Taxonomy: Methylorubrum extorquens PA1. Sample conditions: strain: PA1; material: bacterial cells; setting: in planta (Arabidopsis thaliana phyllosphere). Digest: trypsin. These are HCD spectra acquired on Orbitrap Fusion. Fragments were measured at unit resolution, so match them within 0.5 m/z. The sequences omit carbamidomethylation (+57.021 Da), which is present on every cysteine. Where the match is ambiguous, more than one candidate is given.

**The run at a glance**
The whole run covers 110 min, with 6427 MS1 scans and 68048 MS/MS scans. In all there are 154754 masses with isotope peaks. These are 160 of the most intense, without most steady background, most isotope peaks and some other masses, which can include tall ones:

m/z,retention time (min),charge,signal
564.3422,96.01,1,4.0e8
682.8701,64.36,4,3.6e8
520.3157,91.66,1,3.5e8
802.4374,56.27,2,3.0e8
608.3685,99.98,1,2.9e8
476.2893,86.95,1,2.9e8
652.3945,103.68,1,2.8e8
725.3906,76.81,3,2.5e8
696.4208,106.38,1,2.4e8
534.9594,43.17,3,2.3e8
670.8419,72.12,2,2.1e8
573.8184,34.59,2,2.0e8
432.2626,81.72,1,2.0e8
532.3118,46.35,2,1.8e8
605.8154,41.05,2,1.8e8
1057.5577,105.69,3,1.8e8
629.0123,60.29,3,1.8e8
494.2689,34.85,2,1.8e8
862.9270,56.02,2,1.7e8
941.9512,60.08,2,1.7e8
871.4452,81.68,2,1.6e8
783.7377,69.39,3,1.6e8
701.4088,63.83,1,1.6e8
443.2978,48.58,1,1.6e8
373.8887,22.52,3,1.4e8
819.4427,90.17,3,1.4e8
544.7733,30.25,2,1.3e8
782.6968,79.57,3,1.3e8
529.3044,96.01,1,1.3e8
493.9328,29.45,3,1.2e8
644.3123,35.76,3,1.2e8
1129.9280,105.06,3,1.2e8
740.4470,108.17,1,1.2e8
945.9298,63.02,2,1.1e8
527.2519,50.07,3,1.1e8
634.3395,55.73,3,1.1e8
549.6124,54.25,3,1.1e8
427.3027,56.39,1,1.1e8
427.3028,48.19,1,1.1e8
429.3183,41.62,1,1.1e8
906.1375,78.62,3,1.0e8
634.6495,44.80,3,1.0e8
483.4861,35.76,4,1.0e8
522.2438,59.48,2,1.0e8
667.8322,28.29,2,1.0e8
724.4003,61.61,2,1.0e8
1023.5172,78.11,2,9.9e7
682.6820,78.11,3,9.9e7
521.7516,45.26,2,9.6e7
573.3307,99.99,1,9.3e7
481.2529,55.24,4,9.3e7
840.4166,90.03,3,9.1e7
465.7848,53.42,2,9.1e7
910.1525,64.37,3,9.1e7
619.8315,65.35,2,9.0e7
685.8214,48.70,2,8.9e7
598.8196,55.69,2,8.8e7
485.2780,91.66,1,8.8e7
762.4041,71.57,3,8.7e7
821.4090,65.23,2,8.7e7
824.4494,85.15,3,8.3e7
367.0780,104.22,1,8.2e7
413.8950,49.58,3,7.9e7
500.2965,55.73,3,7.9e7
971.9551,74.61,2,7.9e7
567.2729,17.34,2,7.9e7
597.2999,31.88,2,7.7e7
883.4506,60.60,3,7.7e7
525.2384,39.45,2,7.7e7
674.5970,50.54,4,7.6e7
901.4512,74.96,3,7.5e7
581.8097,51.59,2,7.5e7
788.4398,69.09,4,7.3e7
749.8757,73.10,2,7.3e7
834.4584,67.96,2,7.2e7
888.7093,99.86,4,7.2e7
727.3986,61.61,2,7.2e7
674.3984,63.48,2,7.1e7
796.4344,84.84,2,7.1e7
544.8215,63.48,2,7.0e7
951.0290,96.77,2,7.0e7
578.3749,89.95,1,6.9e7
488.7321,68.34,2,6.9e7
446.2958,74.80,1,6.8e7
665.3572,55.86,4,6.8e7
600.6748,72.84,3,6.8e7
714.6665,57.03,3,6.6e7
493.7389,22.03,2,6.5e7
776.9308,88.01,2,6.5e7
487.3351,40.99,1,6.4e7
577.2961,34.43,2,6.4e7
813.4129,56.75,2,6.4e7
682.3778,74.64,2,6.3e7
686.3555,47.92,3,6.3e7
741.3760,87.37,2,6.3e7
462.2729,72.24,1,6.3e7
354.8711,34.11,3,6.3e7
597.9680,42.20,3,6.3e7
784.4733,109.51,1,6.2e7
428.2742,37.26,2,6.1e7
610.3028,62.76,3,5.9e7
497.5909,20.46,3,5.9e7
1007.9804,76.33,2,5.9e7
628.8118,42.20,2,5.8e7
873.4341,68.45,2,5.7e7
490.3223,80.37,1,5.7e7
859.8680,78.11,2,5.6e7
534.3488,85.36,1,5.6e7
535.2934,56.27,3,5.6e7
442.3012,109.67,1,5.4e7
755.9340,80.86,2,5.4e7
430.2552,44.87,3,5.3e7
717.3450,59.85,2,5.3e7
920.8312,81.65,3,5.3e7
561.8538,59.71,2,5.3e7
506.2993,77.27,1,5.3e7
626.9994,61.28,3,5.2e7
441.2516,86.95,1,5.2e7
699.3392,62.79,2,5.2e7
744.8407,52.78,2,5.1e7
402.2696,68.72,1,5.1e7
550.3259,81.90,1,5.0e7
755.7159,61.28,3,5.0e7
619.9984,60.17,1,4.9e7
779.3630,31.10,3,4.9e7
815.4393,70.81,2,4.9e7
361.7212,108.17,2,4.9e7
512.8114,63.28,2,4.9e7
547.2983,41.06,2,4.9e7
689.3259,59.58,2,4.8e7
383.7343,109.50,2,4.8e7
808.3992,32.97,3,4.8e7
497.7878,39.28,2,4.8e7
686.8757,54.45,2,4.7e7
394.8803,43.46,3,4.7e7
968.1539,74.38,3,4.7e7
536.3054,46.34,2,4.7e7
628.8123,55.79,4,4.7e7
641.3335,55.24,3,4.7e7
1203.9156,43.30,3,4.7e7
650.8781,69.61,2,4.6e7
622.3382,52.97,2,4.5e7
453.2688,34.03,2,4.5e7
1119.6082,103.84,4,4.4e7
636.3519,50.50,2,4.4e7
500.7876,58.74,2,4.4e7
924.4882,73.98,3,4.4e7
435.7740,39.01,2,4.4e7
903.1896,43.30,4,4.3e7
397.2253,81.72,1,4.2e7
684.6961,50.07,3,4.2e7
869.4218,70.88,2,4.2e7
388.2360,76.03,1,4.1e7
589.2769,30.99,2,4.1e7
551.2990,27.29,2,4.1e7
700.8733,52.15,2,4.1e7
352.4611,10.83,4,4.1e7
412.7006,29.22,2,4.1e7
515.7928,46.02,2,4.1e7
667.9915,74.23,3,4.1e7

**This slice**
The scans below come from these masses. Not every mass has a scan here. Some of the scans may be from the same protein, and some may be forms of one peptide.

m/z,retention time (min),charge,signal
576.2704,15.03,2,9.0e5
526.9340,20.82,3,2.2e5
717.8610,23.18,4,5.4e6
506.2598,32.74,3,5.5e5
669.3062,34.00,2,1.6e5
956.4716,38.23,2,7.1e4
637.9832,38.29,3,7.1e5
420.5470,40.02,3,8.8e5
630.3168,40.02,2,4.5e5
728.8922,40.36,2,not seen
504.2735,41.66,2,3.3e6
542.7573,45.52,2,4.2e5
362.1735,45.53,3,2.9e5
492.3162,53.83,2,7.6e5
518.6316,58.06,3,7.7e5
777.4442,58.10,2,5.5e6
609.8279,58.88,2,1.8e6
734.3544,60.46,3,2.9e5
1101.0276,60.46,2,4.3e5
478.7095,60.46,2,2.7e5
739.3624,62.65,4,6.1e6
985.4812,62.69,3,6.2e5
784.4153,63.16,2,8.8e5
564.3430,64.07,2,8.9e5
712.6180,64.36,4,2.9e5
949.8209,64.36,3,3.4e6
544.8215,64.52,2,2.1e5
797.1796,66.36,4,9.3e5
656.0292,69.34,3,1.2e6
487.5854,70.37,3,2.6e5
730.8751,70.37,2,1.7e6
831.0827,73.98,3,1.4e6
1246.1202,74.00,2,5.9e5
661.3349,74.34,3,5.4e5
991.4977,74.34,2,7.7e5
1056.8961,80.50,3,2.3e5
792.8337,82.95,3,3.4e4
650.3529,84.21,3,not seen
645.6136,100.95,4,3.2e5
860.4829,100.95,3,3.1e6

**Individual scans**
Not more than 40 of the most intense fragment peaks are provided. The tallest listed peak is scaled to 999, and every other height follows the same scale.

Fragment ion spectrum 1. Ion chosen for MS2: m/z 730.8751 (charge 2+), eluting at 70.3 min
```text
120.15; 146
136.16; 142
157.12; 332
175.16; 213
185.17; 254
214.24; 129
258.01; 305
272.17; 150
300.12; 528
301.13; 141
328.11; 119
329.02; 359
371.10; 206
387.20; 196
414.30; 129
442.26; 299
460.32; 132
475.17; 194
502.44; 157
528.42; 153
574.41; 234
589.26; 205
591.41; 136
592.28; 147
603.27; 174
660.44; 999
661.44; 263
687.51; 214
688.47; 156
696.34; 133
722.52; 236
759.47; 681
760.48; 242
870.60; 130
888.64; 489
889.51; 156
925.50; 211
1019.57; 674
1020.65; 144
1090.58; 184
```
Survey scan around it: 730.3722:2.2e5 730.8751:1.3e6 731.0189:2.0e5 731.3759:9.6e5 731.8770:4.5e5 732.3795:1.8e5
ID: ALDAAMEVGTDLVR
Reliability: confident
Protein: serine-type D-Ala-D-Ala carboxypeptidase (KEC54_16275, A0AAX3WBS2, Methylorubrum extorquens)
Annotated peaks:
- y6, 660.44
- y7, 759.47
- y9, 1019.57
- b3, 300.12
- y8, 888.64
- a2, 157.12
- b5, 442.26
- y6+i, 661.44
- b2, 185.17
- y7+i, 760.48
- y1, 175.16
- b4, 371.10
- y3, 387.20
- y10, 1090.58
- y5, 603.27
- y4, 502.44
- y8+i, 889.51
- a3, 272.17
- y9+i, 1020.65
- y8-H2O, 870.60
- a5, 414.30

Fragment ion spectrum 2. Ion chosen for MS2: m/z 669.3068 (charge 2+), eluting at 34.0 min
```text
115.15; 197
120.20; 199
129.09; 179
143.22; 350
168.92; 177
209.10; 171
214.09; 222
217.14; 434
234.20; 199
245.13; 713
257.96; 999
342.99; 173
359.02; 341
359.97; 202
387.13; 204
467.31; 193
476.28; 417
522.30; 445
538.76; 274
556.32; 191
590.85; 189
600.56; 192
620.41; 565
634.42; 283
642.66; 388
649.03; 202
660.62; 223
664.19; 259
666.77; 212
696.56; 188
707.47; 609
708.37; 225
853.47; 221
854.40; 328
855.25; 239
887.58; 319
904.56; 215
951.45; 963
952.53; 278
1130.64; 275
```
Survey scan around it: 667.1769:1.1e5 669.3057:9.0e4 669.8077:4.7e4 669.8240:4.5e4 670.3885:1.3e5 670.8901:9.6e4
ID: AADEPFSPASM(+15.99)AK
Reliability: confident
Protein: serine-type D-Ala-D-Ala carboxypeptidase (KEC54_16275, A0AAX3WBS2, Methylorubrum extorquens)
Annotated peaks:
- b3, 257.96
- y9, 951.45
- y7, 707.47
- y6, 620.41
- y9(2+), 476.28
- b2, 143.22
- y8, 854.40
- y9+i, 952.53
- y7+i, 708.37
- parent-H2O(2+), 660.62
- b4, 387.13
- immonium F, 120.20
- a2, 115.15
- y9-H2O(2+) or b5-NH3, 467.31
- y1-H2O, 129.09

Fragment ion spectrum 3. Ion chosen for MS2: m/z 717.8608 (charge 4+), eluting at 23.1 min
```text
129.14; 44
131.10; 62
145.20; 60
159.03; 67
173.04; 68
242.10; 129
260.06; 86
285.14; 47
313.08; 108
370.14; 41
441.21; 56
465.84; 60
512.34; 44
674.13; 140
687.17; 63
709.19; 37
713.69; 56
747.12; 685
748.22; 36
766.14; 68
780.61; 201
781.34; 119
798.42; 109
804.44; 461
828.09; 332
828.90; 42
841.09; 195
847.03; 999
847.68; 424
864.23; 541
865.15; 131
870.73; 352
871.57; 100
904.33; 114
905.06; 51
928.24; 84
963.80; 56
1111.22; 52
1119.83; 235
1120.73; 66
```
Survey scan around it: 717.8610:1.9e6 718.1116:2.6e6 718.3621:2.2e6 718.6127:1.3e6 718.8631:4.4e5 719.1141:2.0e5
ID: unassigned

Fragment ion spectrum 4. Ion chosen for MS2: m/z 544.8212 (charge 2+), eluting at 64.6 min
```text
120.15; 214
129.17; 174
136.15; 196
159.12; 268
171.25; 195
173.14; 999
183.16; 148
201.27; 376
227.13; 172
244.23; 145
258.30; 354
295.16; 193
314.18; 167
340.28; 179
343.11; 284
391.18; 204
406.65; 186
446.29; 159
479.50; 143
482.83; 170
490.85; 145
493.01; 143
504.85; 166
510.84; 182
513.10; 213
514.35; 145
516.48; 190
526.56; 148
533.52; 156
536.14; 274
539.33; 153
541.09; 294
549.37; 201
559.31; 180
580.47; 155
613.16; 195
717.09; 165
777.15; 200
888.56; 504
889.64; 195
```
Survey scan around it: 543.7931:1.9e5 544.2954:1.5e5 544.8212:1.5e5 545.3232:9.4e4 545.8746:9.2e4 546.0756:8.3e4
ID: TVGLVEFPVK
Reliability: likely
Protein: DUF502 domain-containing protein (TK0001_1291, A0A2N9AKT1, Methylorubrum extorquens), if the peptide is right
Annotated peaks:
- a2, 173.14
- y8, 888.56
- b2, 201.27
- b3, 258.30
- y3 or a4, 343.11
- parent-H2O(2+), 536.14
- immonium F, 120.15
- y8+i, 889.64
- y1-H2O, 129.17
- b2-H2O, 183.16

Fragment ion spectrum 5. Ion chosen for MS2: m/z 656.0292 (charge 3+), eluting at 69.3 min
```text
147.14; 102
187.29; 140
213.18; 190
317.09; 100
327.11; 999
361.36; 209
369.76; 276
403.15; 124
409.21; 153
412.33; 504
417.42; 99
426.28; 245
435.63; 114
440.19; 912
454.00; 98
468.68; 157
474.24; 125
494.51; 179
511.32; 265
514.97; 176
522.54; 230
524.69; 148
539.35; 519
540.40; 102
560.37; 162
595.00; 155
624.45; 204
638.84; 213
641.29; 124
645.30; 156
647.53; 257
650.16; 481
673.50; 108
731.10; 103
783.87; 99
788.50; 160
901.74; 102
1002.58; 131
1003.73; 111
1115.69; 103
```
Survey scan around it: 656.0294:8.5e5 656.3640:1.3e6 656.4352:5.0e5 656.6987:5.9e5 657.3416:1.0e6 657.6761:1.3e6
ID: QQNRNPLLTLDIGADGLK
Reliability: confident
Protein: serine-type D-Ala-D-Ala carboxypeptidase (KEC54_16275, A0AAX3WBS2, Methylorubrum extorquens)
Annotated peaks:
- parent-H2O(3+), 650.16
- b6(2+), 369.76
- b11(2+), 647.53
- b7(2+), 426.28
- y6, 560.37
- y8, 788.50
- y10, 1002.58
- b5, 641.29
- y7, 673.50
- y11, 1115.69
- y1, 147.14
- y9 or b17-H2O(2+), 901.74
- y3, 317.09

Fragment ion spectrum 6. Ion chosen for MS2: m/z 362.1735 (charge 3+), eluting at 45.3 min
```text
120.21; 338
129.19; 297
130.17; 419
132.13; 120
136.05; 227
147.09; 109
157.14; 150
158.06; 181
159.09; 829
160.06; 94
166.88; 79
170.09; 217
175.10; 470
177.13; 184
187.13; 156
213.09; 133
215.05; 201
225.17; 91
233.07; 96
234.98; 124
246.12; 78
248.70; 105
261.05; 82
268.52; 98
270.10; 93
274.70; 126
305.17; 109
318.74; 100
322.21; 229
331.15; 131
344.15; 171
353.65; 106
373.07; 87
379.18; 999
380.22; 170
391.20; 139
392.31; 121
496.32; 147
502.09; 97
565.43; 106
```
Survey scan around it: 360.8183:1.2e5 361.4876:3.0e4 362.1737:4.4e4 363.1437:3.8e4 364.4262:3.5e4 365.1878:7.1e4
ID: KMMEWGFR
Reliability: confident
Protein: serine-type D-Ala-D-Ala carboxypeptidase (KEC54_16275, A0AAX3WBS2, Methylorubrum extorquens)
Annotated peaks:
- y3, 379.18
- immonium W, 159.09
- y1, 175.10
- immonium F, 120.21
- y2, 322.21
- y1-NH3, 158.06
- y3+i, 380.22
- y1-H2O, 157.14
- b3, 391.20
- y2-NH3, 305.17
- y4, 565.43
- b5(2+), 353.65
- b3-H2O or b6-H2O(2+), 373.07

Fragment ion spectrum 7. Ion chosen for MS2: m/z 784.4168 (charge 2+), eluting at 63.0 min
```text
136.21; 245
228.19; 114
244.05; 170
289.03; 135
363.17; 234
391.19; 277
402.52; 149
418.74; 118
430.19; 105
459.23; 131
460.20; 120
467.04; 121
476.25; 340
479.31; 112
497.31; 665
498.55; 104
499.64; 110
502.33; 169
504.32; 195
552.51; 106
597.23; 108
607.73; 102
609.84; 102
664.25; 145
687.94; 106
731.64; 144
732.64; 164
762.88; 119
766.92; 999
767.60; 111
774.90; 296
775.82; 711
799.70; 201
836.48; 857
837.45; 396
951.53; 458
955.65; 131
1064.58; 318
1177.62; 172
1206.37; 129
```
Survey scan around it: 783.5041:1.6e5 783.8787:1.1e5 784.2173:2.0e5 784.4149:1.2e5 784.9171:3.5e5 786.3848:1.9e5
ID: GLGYLIDPNQPPGRA
Reliability: probable
Protein: Putative DNA-binding response regulator in two-component regulatory system (TK0001_4608, A0A2N9AVE5, Methylorubrum extorquens)
Annotated peaks:
- y8, 836.48
- parent-H2O(2+), 775.82
- y5, 497.31
- y9, 951.53
- y8+i, 837.45
- y9(2+), 476.25
- y10, 1064.58
- b4, 391.19
- immonium Y, 136.21
- a4, 363.17
- b5, 504.32
- y11, 1177.62
- y8(2+), 418.74
- b3, 228.19
- y5-H2O, 479.31

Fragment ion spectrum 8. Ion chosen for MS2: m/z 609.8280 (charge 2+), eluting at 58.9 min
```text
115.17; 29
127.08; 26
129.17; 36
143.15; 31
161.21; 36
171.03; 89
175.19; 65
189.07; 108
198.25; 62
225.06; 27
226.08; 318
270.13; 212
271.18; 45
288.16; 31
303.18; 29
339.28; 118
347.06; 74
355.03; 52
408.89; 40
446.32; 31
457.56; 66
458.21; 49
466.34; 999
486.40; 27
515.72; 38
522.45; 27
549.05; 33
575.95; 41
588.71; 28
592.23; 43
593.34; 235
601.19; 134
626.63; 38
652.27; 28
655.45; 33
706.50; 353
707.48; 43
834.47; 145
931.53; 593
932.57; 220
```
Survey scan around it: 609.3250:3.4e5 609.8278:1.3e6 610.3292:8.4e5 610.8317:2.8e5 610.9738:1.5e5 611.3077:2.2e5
ID: TSVPQIFVGDR
Reliability: confident
Protein: Glutaredoxin (Mchl_3601, B7KW64, Methylorubrum extorquens)
Annotated peaks:
- y8(2+), 466.34
- y8, 931.53
- y6, 706.50
- y5, 593.34
- y8+i, 932.57
- b3-H2O, 270.13
- y7, 834.47
- b2, 189.07
- b2-H2O, 171.03
- y3, 347.06
- y1, 175.19
- y6+i, 707.48
- y9(2+), 515.72
- a2, 161.21
- y4, 446.32
- b3, 288.16

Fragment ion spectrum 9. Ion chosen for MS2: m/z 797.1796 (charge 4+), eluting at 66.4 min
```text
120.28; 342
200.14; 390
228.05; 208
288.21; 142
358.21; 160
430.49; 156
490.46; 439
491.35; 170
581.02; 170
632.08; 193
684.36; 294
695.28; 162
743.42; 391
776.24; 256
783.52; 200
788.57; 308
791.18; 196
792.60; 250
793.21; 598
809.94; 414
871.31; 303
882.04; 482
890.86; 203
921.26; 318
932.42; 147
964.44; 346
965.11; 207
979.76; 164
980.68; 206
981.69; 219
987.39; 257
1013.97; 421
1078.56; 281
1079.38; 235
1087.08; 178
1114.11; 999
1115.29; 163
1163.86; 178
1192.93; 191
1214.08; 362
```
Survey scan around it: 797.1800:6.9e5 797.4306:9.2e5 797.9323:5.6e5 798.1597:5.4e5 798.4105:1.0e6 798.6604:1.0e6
ID: QVFAANETVAEVSVFGGEKGSVPVVANKPVR
Reliability: probable
Protein: serine-type D-Ala-D-Ala carboxypeptidase (KEC54_16275, A0AAX3WBS2, Methylorubrum extorquens)
Annotated peaks:
- y22(2+), 1114.11
- y9(2+), 490.46
- y20(2+), 1013.97
- a2, 200.14
- y24(2+), 1214.08
- y19(2+), 964.44
- immonium F, 120.28
- y17(2+), 871.31
- y6, 684.36
- y10, 1078.56
- parent-H2O(4+), 792.60
- y10+i, 1079.38
- b2, 228.05
- y7, 783.52
- y17(3+) or b11(2+), 581.02
- y9, 979.76
- b3-NH3, 358.21

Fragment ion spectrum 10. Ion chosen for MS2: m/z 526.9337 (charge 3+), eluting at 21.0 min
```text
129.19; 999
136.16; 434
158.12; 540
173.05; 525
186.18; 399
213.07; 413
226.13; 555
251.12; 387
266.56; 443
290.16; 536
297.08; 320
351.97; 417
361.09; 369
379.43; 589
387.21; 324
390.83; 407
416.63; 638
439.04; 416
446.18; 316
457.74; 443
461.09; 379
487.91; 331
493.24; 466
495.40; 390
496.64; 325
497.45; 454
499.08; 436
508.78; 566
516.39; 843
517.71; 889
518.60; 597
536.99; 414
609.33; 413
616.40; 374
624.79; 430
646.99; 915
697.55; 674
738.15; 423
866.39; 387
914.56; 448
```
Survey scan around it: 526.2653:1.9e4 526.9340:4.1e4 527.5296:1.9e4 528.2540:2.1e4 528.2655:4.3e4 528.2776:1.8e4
ID: NATGYSAPDQKVTAR
Reliability: confident
Protein: serine-type D-Ala-D-Ala carboxypeptidase (KEC54_16275, A0AAX3WBS2, Methylorubrum extorquens)
Annotated peaks:
- y12(2+), 646.99
- y13(2+), 697.55
- a2, 158.12
- y9(2+), 493.24
- y8, 914.56
- y8(2+), 457.74
- immonium Y, 136.16
- b9(2+), 439.04
- y10(2+), 536.99
- b2, 186.18
- y4, 446.18

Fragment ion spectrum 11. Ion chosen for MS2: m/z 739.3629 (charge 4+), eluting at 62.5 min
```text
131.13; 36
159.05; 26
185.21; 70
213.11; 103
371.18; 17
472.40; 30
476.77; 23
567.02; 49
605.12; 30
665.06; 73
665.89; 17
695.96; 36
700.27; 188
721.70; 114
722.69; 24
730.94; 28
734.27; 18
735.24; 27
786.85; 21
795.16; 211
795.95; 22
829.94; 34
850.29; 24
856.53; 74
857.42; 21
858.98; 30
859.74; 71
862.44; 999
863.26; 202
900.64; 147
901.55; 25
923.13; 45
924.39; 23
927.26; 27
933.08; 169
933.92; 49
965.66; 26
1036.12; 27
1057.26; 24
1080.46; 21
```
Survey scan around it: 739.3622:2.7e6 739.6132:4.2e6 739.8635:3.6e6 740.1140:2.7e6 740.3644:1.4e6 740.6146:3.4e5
ID: ASPDPERMPEGAQFIARPCAGEDILAR
Reliability: confident
Protein: Response regulator (BK022_14605, A0A1S1P836, Methylorubrum extorquens)
Annotated peaks:
- y23(3+), 862.44
- y14(2+), 795.16
- y25(3+), 933.08
- y24(3+), 900.64
- y13(2+), 721.70
- y12(2+), 665.06
- y17(2+), 923.13
- a2, 131.13
- y22(3+), 829.94
- y15(2+), 858.98
- y4, 472.40
- y19(2+), 1036.12
- b2, 159.05
- b4, 371.18

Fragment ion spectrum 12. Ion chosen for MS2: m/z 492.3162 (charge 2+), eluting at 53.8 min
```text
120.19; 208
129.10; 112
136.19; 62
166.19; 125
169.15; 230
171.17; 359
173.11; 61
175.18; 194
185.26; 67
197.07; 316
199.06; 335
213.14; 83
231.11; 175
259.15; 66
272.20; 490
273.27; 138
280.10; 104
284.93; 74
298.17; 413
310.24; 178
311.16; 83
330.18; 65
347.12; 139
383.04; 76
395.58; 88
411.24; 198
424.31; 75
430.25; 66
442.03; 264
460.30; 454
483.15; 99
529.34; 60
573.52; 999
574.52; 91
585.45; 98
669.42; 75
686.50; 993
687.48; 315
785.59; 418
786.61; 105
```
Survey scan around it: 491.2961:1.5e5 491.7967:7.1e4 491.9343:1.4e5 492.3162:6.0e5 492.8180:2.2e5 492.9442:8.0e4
ID: TPVIILTAR
Reliability: confident
Protein: Putative DNA-binding response regulator in two-component regulatory system (TK0001_4608, A0A2N9AVE5, Methylorubrum extorquens)
Annotated peaks:
- y5, 573.52
- y6, 686.50
- y4, 460.30
- y7, 785.59
- b3, 298.17
- a2, 171.17
- b2, 199.06
- y6+i, 687.48
- y8(2+), 442.03
- b4, 411.24
- y1, 175.18
- y4(2+), 231.11
- y3, 347.12
- y7+i, 786.61
- b3-H2O, 280.10
- parent-H2O(2+), 483.15
- y5+i, 574.52
- y6-NH3, 669.42
- y3-NH3, 330.18

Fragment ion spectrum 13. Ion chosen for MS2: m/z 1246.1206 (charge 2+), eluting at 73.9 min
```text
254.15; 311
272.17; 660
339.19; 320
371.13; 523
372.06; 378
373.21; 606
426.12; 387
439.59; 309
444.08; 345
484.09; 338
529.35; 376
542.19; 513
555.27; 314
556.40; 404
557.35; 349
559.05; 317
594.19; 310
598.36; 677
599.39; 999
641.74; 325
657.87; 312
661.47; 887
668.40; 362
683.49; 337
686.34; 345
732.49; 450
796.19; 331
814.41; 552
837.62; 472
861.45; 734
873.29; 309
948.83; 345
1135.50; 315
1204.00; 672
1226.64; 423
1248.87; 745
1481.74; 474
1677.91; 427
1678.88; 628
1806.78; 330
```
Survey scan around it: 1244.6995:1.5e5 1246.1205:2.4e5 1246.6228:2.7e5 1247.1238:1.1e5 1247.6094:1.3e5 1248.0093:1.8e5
ID: GDSLALEQPVYAGETVEAGTLSQR
Reliability: probable
Protein: serine-type D-Ala-D-Ala carboxypeptidase (KEC54_16275, A0AAX3WBS2, Methylorubrum extorquens)
Annotated peaks:
- y6, 661.47
- y8, 861.45
- b4, 373.21
- b8, 814.41
- y14, 1481.74
- y7, 732.49
- y16, 1677.91
- b12-H2O, 1226.64
- a6, 529.35
- b7-H2O, 668.40
- b7, 686.34

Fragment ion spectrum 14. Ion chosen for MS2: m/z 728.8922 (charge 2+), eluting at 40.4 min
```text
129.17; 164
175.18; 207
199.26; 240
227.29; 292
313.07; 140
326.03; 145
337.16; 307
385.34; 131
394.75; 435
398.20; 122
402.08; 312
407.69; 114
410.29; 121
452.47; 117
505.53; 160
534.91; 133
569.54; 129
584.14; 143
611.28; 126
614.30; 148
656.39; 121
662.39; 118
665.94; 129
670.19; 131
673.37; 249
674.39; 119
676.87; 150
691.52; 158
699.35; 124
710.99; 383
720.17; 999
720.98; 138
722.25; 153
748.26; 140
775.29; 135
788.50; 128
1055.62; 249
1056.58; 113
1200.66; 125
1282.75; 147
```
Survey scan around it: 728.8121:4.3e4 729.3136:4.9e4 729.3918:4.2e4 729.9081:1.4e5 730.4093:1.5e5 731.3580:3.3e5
ID: LLVVEDDRDINR
Reliability: confident
Protein: Putative DNA-binding response regulator in two-component regulatory system (TK0001_4608, A0A2N9AVE5, Methylorubrum extorquens)
Annotated peaks:
- parent-H2O(2+), 720.17
- y6(2+), 394.75
- y3, 402.08
- b2, 227.29
- b9, 1055.62
- y5, 673.37
- a2, 199.26
- y1, 175.18
- b11, 1282.75
- y3-NH3, 385.34
- y6, 788.50
- y5-NH3, 656.39
- y5+i, 674.39
- y7(2+), 452.47
- b9+i, 1056.58

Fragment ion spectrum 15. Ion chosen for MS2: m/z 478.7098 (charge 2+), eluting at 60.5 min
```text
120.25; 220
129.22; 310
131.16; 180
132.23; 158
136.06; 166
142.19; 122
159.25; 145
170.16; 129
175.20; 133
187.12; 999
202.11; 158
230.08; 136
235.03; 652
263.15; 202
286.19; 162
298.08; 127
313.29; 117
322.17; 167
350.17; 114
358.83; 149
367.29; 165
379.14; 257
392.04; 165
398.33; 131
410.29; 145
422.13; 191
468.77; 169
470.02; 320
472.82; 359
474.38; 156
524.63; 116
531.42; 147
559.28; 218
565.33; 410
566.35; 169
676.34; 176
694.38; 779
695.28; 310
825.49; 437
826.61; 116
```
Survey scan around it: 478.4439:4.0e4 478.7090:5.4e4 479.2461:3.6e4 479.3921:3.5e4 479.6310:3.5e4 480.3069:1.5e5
Relative to scan 6, this peptide measures about 128.09 Da lighter. The peaks in common include that scan's y1, y2, y3 and y4. Shifted by that mass: that scan's b3 to 263.15 (b2 here).
ID: MMEWGFR
Reliability: confident
Protein: serine-type D-Ala-D-Ala carboxypeptidase (KEC54_16275, A0AAX3WBS2, Methylorubrum extorquens)
Annotated peaks:
- y5, 694.38
- a2, 235.03
- y6, 825.49
- y4, 565.33
- parent-H2O(2+), 470.02
- y5+i, 695.28
- y3, 379.14
- immonium F, 120.25
- b2, 263.15
- y5-H2O, 676.34
- y4+i, 566.35
- y2, 322.17
- b3, 392.04
- immonium W, 159.25
- y1, 175.20
- y6+i, 826.61

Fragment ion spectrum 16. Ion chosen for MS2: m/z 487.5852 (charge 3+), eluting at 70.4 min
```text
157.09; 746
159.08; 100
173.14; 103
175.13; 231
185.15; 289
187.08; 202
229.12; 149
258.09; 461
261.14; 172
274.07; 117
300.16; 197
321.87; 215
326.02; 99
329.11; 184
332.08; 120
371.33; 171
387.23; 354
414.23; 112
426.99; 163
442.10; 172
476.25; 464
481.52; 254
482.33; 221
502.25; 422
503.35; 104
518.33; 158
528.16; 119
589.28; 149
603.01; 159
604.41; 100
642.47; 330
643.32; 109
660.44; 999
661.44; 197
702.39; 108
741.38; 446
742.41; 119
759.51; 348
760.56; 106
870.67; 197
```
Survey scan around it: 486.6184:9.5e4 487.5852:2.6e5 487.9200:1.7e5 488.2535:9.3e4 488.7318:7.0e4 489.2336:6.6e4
Same neutral mass as scan 1, at another charge and at about the same time. The peaks in common include scan 1's b2, b3, b5, y1, y3, y4, y6 and y7.
ID: ALDAAMEVGTDLVR
Reliability: confident
Protein: serine-type D-Ala-D-Ala carboxypeptidase (KEC54_16275, A0AAX3WBS2, Methylorubrum extorquens)
Annotated peaks:
- y6, 660.44
- a2 or y1-H2O, 157.09
- y4, 502.25
- y3, 387.23
- y7, 759.51
- b2, 185.15
- y1, 175.13
- b3, 300.16
- y6+i, 661.44
- b5, 442.10
- b4 or y7-H2O(2+), 371.33
- y2, 274.07
- a5, 414.23
- b7, 702.39
- y7+i, 760.56
- y4+i, 503.35

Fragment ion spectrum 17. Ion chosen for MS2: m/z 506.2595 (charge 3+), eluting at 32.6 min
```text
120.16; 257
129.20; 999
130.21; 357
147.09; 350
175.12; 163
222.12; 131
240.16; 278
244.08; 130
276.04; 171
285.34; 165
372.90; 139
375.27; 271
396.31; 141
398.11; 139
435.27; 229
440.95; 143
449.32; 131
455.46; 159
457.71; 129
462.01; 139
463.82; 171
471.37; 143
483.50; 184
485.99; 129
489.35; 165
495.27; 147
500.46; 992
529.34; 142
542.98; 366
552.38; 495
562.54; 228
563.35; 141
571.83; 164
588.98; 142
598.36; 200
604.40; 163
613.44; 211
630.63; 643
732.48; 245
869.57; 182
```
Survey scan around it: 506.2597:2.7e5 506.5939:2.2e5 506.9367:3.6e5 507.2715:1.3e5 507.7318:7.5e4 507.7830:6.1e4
ID: EKGVSFHEIDVEK
Reliability: confident
Protein: Glutaredoxin (Mchl_3601, B7KW64, Methylorubrum extorquens)
Annotated peaks:
- y1-H2O, 129.20
- parent-H2O(3+), 500.46
- y11(2+), 630.63
- y9(2+), 552.38
- y1, 147.09
- b2-H2O, 240.16
- y3, 375.27
- immonium F, 120.16
- y6, 732.48
- y7(2+), 435.27
- y7, 869.57
- y2, 276.04
- b10(2+), 571.83
- b4-H2O, 396.31
- b8(2+) or b12(3+), 457.71

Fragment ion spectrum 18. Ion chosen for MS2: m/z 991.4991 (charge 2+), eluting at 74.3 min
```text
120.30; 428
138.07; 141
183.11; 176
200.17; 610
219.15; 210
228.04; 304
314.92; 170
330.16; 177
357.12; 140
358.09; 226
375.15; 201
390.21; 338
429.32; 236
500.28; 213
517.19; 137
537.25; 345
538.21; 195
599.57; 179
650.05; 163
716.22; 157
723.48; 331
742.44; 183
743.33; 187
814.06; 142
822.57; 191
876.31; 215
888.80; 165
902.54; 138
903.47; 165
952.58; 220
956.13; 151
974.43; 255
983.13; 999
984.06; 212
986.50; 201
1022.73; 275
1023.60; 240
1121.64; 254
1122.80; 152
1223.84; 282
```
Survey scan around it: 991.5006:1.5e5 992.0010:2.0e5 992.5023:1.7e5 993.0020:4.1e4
ID: QVFAANETVAEVSVFGGEK
Reliability: confident
Protein: serine-type D-Ala-D-Ala carboxypeptidase (KEC54_16275, A0AAX3WBS2, Methylorubrum extorquens)
Annotated peaks:
- a2, 200.17
- immonium F, 120.30
- y5, 537.25
- y4, 390.21
- y7, 723.48
- b2, 228.04
- y10, 1022.73
- y11, 1121.64
- b4-NH3, 429.32
- b3-NH3, 358.09
- b5-NH3, 500.28
- b3, 375.15
- y8, 822.57
- b7-NH3, 743.33
- b7-H2O, 742.44
- y11+i, 1122.80
- b3-H2O, 357.12
- b5, 517.19

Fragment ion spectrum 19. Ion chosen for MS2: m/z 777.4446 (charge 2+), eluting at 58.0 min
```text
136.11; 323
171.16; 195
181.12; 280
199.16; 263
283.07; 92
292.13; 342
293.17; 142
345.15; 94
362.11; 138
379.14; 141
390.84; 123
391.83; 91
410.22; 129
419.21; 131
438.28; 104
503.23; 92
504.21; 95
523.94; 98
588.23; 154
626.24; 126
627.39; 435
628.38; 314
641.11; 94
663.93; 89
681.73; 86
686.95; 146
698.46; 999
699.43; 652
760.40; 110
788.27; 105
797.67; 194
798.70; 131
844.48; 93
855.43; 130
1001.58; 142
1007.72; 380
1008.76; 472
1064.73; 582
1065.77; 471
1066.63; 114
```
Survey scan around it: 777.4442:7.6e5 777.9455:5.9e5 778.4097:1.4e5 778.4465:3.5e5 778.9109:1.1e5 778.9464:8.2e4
ID: VVYQGPLVAPVAQGR
Reliability: confident
Protein: serine-type D-Ala-D-Ala carboxypeptidase (KEC54_16275, A0AAX3WBS2, Methylorubrum extorquens)
Annotated peaks:
- y7, 698.46
- y11, 1064.73
- y11+i, 1065.77
- y6, 627.39
- y10, 1007.72
- immonium Y, 136.11
- b2-H2O, 181.12
- b2, 199.16
- a2, 171.16
- y8, 797.67
- b3, 362.11
- b6-H2O, 626.24

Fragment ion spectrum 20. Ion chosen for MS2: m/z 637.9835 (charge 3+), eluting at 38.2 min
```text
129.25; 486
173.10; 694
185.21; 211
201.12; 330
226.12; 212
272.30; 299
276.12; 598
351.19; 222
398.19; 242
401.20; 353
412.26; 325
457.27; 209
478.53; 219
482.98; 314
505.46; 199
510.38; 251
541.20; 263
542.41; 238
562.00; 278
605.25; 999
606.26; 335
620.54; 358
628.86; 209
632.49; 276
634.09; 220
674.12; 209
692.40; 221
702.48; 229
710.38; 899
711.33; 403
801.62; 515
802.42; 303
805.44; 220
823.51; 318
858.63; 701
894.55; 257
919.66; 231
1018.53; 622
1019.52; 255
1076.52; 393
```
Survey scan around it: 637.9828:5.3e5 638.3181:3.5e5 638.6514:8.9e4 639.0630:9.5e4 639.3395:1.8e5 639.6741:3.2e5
ID: AAGHASSQIACGPVTLDTR
Reliability: probable
Protein: Putative DNA-binding response regulator in two-component regulatory system (TK0001_4608, A0A2N9AVE5, Methylorubrum extorquens)
Annotated peaks:
- y5 or b13(2+), 605.25
- b8, 710.38
- y8, 858.63
- y9, 1018.53
- y2, 276.12
- y7, 801.62
- b8+i, 711.33
- b9(2+), 412.26
- b9, 823.51
- y7+i, 802.42
- b10, 894.55
- y9+i, 1019.52
- b8-H2O, 692.40
- b9-H2O, 805.44

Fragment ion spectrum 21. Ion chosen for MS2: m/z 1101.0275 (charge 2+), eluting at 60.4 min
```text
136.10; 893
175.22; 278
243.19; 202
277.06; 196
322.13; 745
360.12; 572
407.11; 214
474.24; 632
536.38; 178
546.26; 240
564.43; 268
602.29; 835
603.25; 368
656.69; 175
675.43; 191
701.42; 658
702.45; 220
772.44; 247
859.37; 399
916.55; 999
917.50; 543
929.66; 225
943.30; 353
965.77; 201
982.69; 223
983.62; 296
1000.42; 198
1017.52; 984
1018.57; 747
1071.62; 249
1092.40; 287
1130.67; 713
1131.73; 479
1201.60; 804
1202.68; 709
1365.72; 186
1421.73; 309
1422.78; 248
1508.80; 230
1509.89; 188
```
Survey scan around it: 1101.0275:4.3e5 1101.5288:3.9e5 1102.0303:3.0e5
ID: TGYLEESGYALTGSAVQNGQR
Reliability: confident
Protein: serine-type D-Ala-D-Ala carboxypeptidase (KEC54_16275, A0AAX3WBS2, Methylorubrum extorquens)
Annotated peaks:
- y9, 916.55
- y10, 1017.52
- immonium Y, 136.10
- y5, 602.29
- y12, 1201.60
- y10+i, 1018.57
- b3, 322.13
- y11, 1130.67
- y12+i, 1202.68
- y6, 701.42
- y4, 474.24
- y3, 360.12
- y9+i, 917.50
- y11+i, 1131.73
- y8, 859.37
- y5+i, 603.25
- y14, 1421.73
- y1, 175.22
- b5, 564.43
- b10, 1071.62
- y14+i, 1422.78
- y7, 772.44
- b5-H2O, 546.26
- y15, 1508.80
- y6+i, 702.45
- a4, 407.11
- b9, 1000.42
- b6-H2O, 675.43
- y15+i, 1509.89
- a5, 536.38

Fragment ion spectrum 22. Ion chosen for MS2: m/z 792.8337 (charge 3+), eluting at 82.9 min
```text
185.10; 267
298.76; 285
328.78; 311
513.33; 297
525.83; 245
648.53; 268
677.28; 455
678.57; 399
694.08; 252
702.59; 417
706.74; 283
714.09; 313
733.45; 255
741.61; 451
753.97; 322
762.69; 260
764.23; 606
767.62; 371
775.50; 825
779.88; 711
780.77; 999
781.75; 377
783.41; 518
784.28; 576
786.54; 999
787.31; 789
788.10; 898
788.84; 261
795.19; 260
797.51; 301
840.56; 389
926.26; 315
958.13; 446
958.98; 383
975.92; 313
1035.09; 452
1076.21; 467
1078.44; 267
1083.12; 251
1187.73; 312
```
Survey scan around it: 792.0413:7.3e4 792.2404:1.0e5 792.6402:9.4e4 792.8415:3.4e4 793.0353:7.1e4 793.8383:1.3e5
ID: no peptide assigned

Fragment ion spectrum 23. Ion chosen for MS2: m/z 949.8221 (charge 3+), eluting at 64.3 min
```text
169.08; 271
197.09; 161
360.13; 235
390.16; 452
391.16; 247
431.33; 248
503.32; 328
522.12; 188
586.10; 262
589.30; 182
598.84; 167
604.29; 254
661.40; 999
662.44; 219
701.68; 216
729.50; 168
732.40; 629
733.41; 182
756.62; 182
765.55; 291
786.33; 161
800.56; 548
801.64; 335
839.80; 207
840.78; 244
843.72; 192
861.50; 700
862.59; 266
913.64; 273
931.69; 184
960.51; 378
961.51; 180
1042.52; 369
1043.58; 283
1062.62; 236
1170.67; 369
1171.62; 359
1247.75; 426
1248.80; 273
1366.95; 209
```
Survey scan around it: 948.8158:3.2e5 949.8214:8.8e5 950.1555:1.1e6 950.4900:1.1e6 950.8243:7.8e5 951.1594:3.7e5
Compared with scan 13, this peptide measures about 356.22 Da heavier. Recurring here: that scan's y6, y7 and y8. Shifted by that mass: that scan's b4 to 729.50 (b7 here), b7 to 1042.52 (b10 here), b8 to 1170.67 (b11 here).
ID: VTRGDSLALEQPVYAGETVEAGTLSQR
Reliability: confident
Protein: serine-type D-Ala-D-Ala carboxypeptidase (KEC54_16275, A0AAX3WBS2, Methylorubrum extorquens)
Annotated peaks:
- y6, 661.40
- y8, 861.50
- y7, 732.40
- b8, 800.56
- y3, 390.16
- y12, 1247.75
- y9, 960.51
- b10, 1042.52
- b11, 1170.67
- b8+i, 801.64
- y4, 503.32
- b14(2+), 765.55
- b10+i, 1043.58
- b9, 913.64
- y12+i, 1248.80
- y8+i, 862.59
- b11(2+), 586.10
- y5, 604.29
- y8(2+), 431.33
- y6+i, 662.44
- b13, 1366.95
- y16(2+), 839.80
- b10(2+), 522.12
- y7+i, 733.41
- b14-H2O(2+), 756.62
- y9+i, 961.51
- b7, 729.50

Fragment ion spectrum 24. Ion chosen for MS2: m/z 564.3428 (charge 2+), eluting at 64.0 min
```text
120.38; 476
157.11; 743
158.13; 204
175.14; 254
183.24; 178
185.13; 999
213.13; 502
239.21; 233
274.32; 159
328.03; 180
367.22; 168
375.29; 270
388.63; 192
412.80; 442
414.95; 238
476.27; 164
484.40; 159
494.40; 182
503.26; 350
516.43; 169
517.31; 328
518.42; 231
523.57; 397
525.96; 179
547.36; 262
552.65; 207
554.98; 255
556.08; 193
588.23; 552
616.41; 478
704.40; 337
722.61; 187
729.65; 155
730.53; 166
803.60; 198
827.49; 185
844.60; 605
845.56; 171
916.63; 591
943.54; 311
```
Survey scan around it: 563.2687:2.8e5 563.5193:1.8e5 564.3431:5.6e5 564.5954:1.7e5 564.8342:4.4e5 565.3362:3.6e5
ID: LAVDLIQTVR
Reliability: confident
Protein: Putative DNA-binding response regulator in two-component regulatory system (TK0001_4608, A0A2N9AVE5, Methylorubrum extorquens)
Annotated peaks:
- b2, 185.13
- a2, 157.11
- y7, 844.60
- y5, 616.41
- y4, 503.26
- y8, 943.54
- y3, 375.29
- y1, 175.14
- y7-NH3, 827.49
- b5-H2O, 494.40
- y7+i, 845.56
- y2, 274.32

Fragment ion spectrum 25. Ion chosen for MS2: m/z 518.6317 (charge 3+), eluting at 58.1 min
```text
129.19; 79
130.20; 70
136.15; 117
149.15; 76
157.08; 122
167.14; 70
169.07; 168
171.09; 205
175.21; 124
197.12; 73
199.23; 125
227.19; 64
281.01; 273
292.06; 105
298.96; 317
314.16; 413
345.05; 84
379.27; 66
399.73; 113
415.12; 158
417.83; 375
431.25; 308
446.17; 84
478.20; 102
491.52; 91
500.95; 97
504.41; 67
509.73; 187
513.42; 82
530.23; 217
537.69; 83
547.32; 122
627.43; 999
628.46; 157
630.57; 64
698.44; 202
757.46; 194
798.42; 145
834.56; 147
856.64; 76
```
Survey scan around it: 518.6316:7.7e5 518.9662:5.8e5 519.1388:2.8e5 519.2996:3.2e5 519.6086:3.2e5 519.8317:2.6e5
The same neutral mass as scan 19, in a different charge state and at about the same time. Shared peaks include that scan's b2, y6 and y7.
ID: VVYQGPLVAPVAQGR
Reliability: confident
Protein: serine-type D-Ala-D-Ala carboxypeptidase (KEC54_16275, A0AAX3WBS2, Methylorubrum extorquens)
Annotated peaks:
- y6, 627.43
- y6(2+), 314.16
- y4, 431.25
- y5 or b5-NH3, 530.23
- a2, 171.09
- y7, 698.44
- b7, 757.46
- y6+i, 628.46
- b2, 199.23
- y1, 175.21
- b5, 547.32
- y1-H2O, 157.08
- immonium Y, 136.15
- y8(2+), 399.73
- b8, 856.64
- b7(2+), 379.27

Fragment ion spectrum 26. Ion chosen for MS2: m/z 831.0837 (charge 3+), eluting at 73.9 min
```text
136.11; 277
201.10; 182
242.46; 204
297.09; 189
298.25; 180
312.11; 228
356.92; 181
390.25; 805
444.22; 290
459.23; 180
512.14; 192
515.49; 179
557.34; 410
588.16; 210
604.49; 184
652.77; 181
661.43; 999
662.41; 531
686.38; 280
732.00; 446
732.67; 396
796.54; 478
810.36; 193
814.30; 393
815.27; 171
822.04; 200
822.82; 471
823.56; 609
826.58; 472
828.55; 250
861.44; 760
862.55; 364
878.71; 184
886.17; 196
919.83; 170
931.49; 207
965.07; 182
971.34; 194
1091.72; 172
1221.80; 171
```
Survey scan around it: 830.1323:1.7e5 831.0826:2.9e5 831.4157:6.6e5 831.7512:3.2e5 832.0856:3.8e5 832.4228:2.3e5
The same neutral mass as scan 13, in a different charge state and at about the same time. The peaks in common include scan 13's b7, b8, y6 and y8.
ID: GDSLALEQPVYAGETVEAGTLSQR
Reliability: probable
Protein: serine-type D-Ala-D-Ala carboxypeptidase (KEC54_16275, A0AAX3WBS2, Methylorubrum extorquens)
Annotated peaks:
- y6, 661.43
- y3, 390.25
- y8, 861.44
- y6+i, 662.41
- b6, 557.34
- b8, 814.30
- y8+i, 862.55
- b5, 444.22
- b7, 686.38
- immonium Y, 136.11
- y5, 604.49
- b8+i, 815.27

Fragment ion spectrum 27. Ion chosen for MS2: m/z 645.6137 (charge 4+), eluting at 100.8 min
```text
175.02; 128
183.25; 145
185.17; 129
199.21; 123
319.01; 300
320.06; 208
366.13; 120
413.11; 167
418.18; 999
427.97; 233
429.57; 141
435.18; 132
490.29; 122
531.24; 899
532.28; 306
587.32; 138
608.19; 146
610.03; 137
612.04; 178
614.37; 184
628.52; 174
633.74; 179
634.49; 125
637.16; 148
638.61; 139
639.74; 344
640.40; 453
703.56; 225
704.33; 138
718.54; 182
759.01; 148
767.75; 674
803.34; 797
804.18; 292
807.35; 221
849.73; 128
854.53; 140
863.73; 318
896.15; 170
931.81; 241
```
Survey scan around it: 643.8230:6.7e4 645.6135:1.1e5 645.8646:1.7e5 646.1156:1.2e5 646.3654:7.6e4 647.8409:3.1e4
ID: VDGFDLAASVAQARPNLPILIVSGR
Reliability: probable
Protein: Response regulator (BK022_14605, A0A1S1P836, Methylorubrum extorquens)
Annotated peaks:
- y4, 418.18
- y5, 531.24
- y15(2+), 803.34
- y14(2+), 767.75
- b17(2+), 863.73
- y5+i, 532.28
- y3, 319.01
- y18(2+), 931.81
- y8(2+), 427.97
- y13(2+), 703.56
- b16(2+), 807.35
- b13-H2O(2+), 614.37
- y17(2+), 896.15
- y8, 854.53
- y1, 175.02

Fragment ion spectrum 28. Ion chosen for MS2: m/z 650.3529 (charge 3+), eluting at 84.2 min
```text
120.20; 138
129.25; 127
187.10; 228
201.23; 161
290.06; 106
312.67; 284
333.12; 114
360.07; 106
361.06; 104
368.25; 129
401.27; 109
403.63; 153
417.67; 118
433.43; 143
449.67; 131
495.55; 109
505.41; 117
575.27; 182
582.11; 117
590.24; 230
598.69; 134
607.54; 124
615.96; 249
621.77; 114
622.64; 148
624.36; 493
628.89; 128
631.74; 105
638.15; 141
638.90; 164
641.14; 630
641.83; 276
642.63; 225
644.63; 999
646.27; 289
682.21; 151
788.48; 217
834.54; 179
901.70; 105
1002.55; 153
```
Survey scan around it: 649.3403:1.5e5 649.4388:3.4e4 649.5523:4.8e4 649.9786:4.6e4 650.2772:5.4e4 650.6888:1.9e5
Relative to scan 5, the neutral mass is about 17.03 Da lighter. The peaks in common include that scan's y8 and y10. Shifted by that mass, divided by the ion's charge: scan 5's b5 to 624.36, b11(2+) to 638.90.
ID: (-17.03)-QQNRNPLLTLDIGADGLK
Reliability: probable
Protein: serine-type D-Ala-D-Ala carboxypeptidase (KEC54_16275, A0AAX3WBS2, Methylorubrum extorquens)
Annotated peaks:
- parent-H2O(3+), 644.63
- b5, 624.36
- b5(2+), 312.67
- y8, 788.48
- b7, 834.54
- b11(2+), 638.90
- y10, 1002.55
- y1-H2O, 129.25
- y9, 901.70

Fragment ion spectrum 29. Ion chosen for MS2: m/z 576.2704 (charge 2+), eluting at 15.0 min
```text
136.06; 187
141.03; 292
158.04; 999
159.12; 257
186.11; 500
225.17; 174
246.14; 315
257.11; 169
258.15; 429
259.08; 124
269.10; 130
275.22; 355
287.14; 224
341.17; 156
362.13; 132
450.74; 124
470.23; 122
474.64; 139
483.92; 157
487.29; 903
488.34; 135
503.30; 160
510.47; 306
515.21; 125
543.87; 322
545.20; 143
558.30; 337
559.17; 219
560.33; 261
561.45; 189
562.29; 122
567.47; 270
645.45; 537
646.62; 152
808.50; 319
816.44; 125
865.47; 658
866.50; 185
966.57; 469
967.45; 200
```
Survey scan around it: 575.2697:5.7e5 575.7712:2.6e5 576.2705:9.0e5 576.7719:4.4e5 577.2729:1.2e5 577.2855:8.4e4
Relative to scan 10, the neutral mass is about 427.25 Da lighter. Shared peaks include that scan's b2. Moved by the same mass, divided by the ion's charge: that scan's y8 to 487.29 (y4 here), y13(2+) to 483.92 (y9(2+) here).
ID: NATGYSAPDQK
Reliability: confident
Protein: serine-type D-Ala-D-Ala carboxypeptidase (KEC54_16275, A0AAX3WBS2, Methylorubrum extorquens)
Annotated peaks:
- a2, 158.04
- y4, 487.29
- y8, 865.47
- y6, 645.45
- b2, 186.11
- y9, 966.57
- y2-NH3, 258.15
- y2, 275.22
- y5, 558.30
- y7, 808.50
- parent-H2O(2+), 567.47
- b3, 287.14
- y9+i, 967.45
- immonium Y, 136.06
- y8+i, 866.50
- y2-H2O, 257.11
- y9(2+), 483.92
- y6+i, 646.62
- y4+i, 488.34
- b3-H2O, 269.10
- y4-NH3, 470.23

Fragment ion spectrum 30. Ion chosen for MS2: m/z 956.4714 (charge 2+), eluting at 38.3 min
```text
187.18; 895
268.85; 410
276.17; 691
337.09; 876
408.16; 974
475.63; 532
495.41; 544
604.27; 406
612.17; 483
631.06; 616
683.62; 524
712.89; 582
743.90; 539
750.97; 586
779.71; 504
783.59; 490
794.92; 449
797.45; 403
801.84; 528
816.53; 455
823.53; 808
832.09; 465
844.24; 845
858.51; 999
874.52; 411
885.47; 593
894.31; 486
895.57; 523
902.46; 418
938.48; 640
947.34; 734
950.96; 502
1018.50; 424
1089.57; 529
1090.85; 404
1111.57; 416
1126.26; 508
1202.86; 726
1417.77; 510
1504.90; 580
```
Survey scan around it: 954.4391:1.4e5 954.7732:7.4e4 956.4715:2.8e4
The same neutral mass as scan 20, in a different charge state and at about the same time. Shared peaks include that scan's b9, b10, y2, y8 and y9.
ID: AAGHASSQIACGPVTLDTR
Reliability: confident
Protein: Putative DNA-binding response regulator in two-component regulatory system (TK0001_4608, A0A2N9AVE5, Methylorubrum extorquens)
Annotated peaks:
- y8, 858.51
- b5, 408.16
- b4, 337.09
- b9, 823.53
- parent-H2O(2+), 947.34
- y11, 1202.86
- y2, 276.17
- y17(2+), 885.47
- y14, 1504.90
- b6, 495.41
- y10, 1089.57
- y13, 1417.77
- b10, 894.31
- y9, 1018.50
- b12, 1111.57

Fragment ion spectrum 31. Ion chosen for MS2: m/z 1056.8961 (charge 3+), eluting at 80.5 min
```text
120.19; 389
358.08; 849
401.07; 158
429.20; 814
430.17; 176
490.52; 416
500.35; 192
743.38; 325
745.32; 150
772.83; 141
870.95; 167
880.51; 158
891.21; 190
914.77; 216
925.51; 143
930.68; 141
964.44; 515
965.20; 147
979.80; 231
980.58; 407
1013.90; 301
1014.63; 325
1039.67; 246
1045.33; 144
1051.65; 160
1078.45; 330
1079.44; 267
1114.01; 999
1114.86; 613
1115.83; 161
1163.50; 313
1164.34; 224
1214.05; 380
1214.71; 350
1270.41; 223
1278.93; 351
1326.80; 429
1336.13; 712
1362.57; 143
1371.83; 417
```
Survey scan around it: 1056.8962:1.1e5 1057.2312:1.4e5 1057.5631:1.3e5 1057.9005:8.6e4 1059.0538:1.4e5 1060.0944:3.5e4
Relative to scan 9, this peptide measures about 17.02 Da lighter. Recurring here: scan 9's y9, y9(2+), y17(2+), y19(2+), y20(2+), y22(2+) and y24(2+).
ID: (-17.03)-QVFAANETVAEVSVFGGEKGSVPVVANKPVR
Reliability: probable
Protein: serine-type D-Ala-D-Ala carboxypeptidase (KEC54_16275, A0AAX3WBS2, Methylorubrum extorquens)
Annotated peaks:
- y22(2+), 1114.01
- b3, 358.08
- b4, 429.20
- b27(2+), 1336.13
- y19(2+), 964.44
- y9(2+), 490.52
- immonium F, 120.19
- y24(2+), 1214.05
- b26(2+), 1278.93
- y21(2+) or y10, 1078.45
- b7, 743.38
- b10, 1014.63
- y23(2+), 1163.50
- y20(2+), 1013.90
- y9, 979.80
- b5, 500.35
- b4+i, 430.17
- y17(2+), 870.95
- b9-H2O, 925.51

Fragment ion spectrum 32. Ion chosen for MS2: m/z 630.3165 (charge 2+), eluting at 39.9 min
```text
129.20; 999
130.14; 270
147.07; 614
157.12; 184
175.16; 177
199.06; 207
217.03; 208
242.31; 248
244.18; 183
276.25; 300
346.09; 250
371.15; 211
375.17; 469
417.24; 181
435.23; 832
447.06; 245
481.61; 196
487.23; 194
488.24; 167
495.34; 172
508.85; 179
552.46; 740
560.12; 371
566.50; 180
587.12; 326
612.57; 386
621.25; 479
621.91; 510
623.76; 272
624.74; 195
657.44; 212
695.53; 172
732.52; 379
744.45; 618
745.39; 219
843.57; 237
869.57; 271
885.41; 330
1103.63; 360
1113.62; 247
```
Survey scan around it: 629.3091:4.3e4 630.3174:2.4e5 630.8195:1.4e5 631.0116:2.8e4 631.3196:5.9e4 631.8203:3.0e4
Relative to scan 17, the neutral mass is about 257.14 Da lighter. The peaks in common include that scan's y1, y2, y3, y6, y7, y7(2+) and y9(2+).
ID: GVSFHEIDVEK
Reliability: confident
Protein: Glutaredoxin (Mchl_3601, B7KW64, Methylorubrum extorquens)
Annotated peaks:
- a2, 129.20
- y7(2+), 435.23
- y9(2+), 552.46
- y1, 147.07
- parent-H2O(2+), 621.25
- y3, 375.17
- y6, 732.52
- y9, 1103.63
- b8, 885.41
- y2, 276.25
- y7, 869.57
- b10, 1113.62
- b6, 657.44
- b2, 157.12
- b3, 244.18
- y8(2+), 508.85

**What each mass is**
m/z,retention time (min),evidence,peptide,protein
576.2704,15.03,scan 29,NATGYSAPDQK,serine-type D-Ala-D-Ala carboxypeptidase (A0AAX3WBS2)
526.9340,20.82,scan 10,NATGYSAPDQKVTAR,serine-type D-Ala-D-Ala carboxypeptidase (A0AAX3WBS2)
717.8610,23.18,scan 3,unknown,-
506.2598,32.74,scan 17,EKGVSFHEIDVEK,Glutaredoxin (B7KW64)
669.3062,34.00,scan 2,AADEPFSPASM(+15.99)AK,serine-type D-Ala-D-Ala carboxypeptidase (A0AAX3WBS2)
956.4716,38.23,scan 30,AAGHASSQIACGPVTLDTR,Putative DNA-binding response regulator in two-component regulatory system (A0A2N9AVE5)
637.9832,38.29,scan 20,AAGHASSQIACGPVTLDTR,Putative DNA-binding response regulator in two-component regulatory system (A0A2N9AVE5)
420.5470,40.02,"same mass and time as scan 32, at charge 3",GVSFHEIDVEK,Glutaredoxin (B7KW64)
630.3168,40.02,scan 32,GVSFHEIDVEK,Glutaredoxin (B7KW64)
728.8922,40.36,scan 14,LLVVEDDRDINR,Putative DNA-binding response regulator in two-component regulatory system (A0A2N9AVE5)
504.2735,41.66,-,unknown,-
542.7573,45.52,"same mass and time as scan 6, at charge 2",KMMEWGFR,serine-type D-Ala-D-Ala carboxypeptidase (A0AAX3WBS2)
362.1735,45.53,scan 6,KMMEWGFR,serine-type D-Ala-D-Ala carboxypeptidase (A0AAX3WBS2)
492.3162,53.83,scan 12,TPVIILTAR,Putative DNA-binding response regulator in two-component regulatory system (A0A2N9AVE5)
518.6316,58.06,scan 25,VVYQGPLVAPVAQGR,serine-type D-Ala-D-Ala carboxypeptidase (A0AAX3WBS2)
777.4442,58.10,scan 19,VVYQGPLVAPVAQGR,serine-type D-Ala-D-Ala carboxypeptidase (A0AAX3WBS2)
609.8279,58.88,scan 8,TSVPQIFVGDR,Glutaredoxin (B7KW64)
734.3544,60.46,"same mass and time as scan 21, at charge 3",TGYLEESGYALTGSAVQNGQR,serine-type D-Ala-D-Ala carboxypeptidase (A0AAX3WBS2)
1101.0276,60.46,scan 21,TGYLEESGYALTGSAVQNGQR,serine-type D-Ala-D-Ala carboxypeptidase (A0AAX3WBS2)
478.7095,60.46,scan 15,MMEWGFR,serine-type D-Ala-D-Ala carboxypeptidase (A0AAX3WBS2)
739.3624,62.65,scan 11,ASPDPERMPEGAQFIARPCAGEDILAR,Response regulator (A0A1S1P836)
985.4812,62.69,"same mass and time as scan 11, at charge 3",ASPDPERMPEGAQFIARPCAGEDILAR,Response regulator (A0A1S1P836)
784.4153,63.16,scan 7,GLGYLIDPNQPPGRA,Putative DNA-binding response regulator in two-component regulatory system (A0A2N9AVE5)
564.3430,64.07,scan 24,LAVDLIQTVR,Putative DNA-binding response regulator in two-component regulatory system (A0A2N9AVE5)
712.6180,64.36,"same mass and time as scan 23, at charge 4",VTRGDSLALEQPVYAGETVEAGTLSQR,serine-type D-Ala-D-Ala carboxypeptidase (A0AAX3WBS2)
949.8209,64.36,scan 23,VTRGDSLALEQPVYAGETVEAGTLSQR,serine-type D-Ala-D-Ala carboxypeptidase (A0AAX3WBS2)
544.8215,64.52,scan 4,TVGLVEFPVK (uncertain),"DUF502 domain-containing protein (A0A2N9AKT1), if the peptide is right"
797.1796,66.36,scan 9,QVFAANETVAEVSVFGGEKGSVPVVANKPVR,serine-type D-Ala-D-Ala carboxypeptidase (A0AAX3WBS2)
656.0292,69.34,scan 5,QQNRNPLLTLDIGADGLK,serine-type D-Ala-D-Ala carboxypeptidase (A0AAX3WBS2)
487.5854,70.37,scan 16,ALDAAMEVGTDLVR,serine-type D-Ala-D-Ala carboxypeptidase (A0AAX3WBS2)
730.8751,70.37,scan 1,ALDAAMEVGTDLVR,serine-type D-Ala-D-Ala carboxypeptidase (A0AAX3WBS2)
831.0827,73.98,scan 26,GDSLALEQPVYAGETVEAGTLSQR,serine-type D-Ala-D-Ala carboxypeptidase (A0AAX3WBS2)
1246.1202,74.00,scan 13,GDSLALEQPVYAGETVEAGTLSQR,serine-type D-Ala-D-Ala carboxypeptidase (A0AAX3WBS2)
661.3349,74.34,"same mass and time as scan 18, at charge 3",QVFAANETVAEVSVFGGEK,serine-type D-Ala-D-Ala carboxypeptidase (A0AAX3WBS2)
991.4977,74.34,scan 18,QVFAANETVAEVSVFGGEK,serine-type D-Ala-D-Ala carboxypeptidase (A0AAX3WBS2)
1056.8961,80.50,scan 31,(-17.03)-QVFAANETVAEVSVFGGEKGSVPVVANKPVR,serine-type D-Ala-D-Ala carboxypeptidase (A0AAX3WBS2)
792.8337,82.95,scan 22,unknown,-
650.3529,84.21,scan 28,(-17.03)-QQNRNPLLTLDIGADGLK,serine-type D-Ala-D-Ala carboxypeptidase (A0AAX3WBS2)
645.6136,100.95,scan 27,VDGFDLAASVAQARPNLPILIVSGR,Response regulator (A0A1S1P836)
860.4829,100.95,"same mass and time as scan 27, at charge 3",VDGFDLAASVAQARPNLPILIVSGR,Response regulator (A0A1S1P836)

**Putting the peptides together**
- Scans 1, 2, 5, 6, 9, 10, 13, 15, 16, 18, 19, 21, 23, 25, 26, 28, 29 and 31: 13 peptides of serine-type D-Ala-D-Ala carboxypeptidase (KEC54_16275, A0AAX3WBS2, Methylorubrum extorquens). These scans cover residues 57-69, 170-184, 216-254, 274-281, 287-317, 332-346 and 353-393 of its 418 residues.
- Scans 7, 12, 14, 20, 24 and 30: 5 peptides of Putative DNA-binding response regulator in two-component regulatory system (TK0001_4608, A0A2N9AVE5, Methylorubrum extorquens). These scans cover residues 3-14, 73-81, 119-137 and 201-225 of its 225 residues.
- Scans 8, 17 and 32: 3 peptides of Glutaredoxin (Mchl_3601, B7KW64, Methylorubrum extorquens). These scans cover residues 24-36 and 52-62 of its 85 residues.
- Scans 11 and 27: 2 peptides of Response regulator (BK022_14605, A0A1S1P836, Methylorubrum extorquens). These scans cover residues 73-124 of its 132 residues.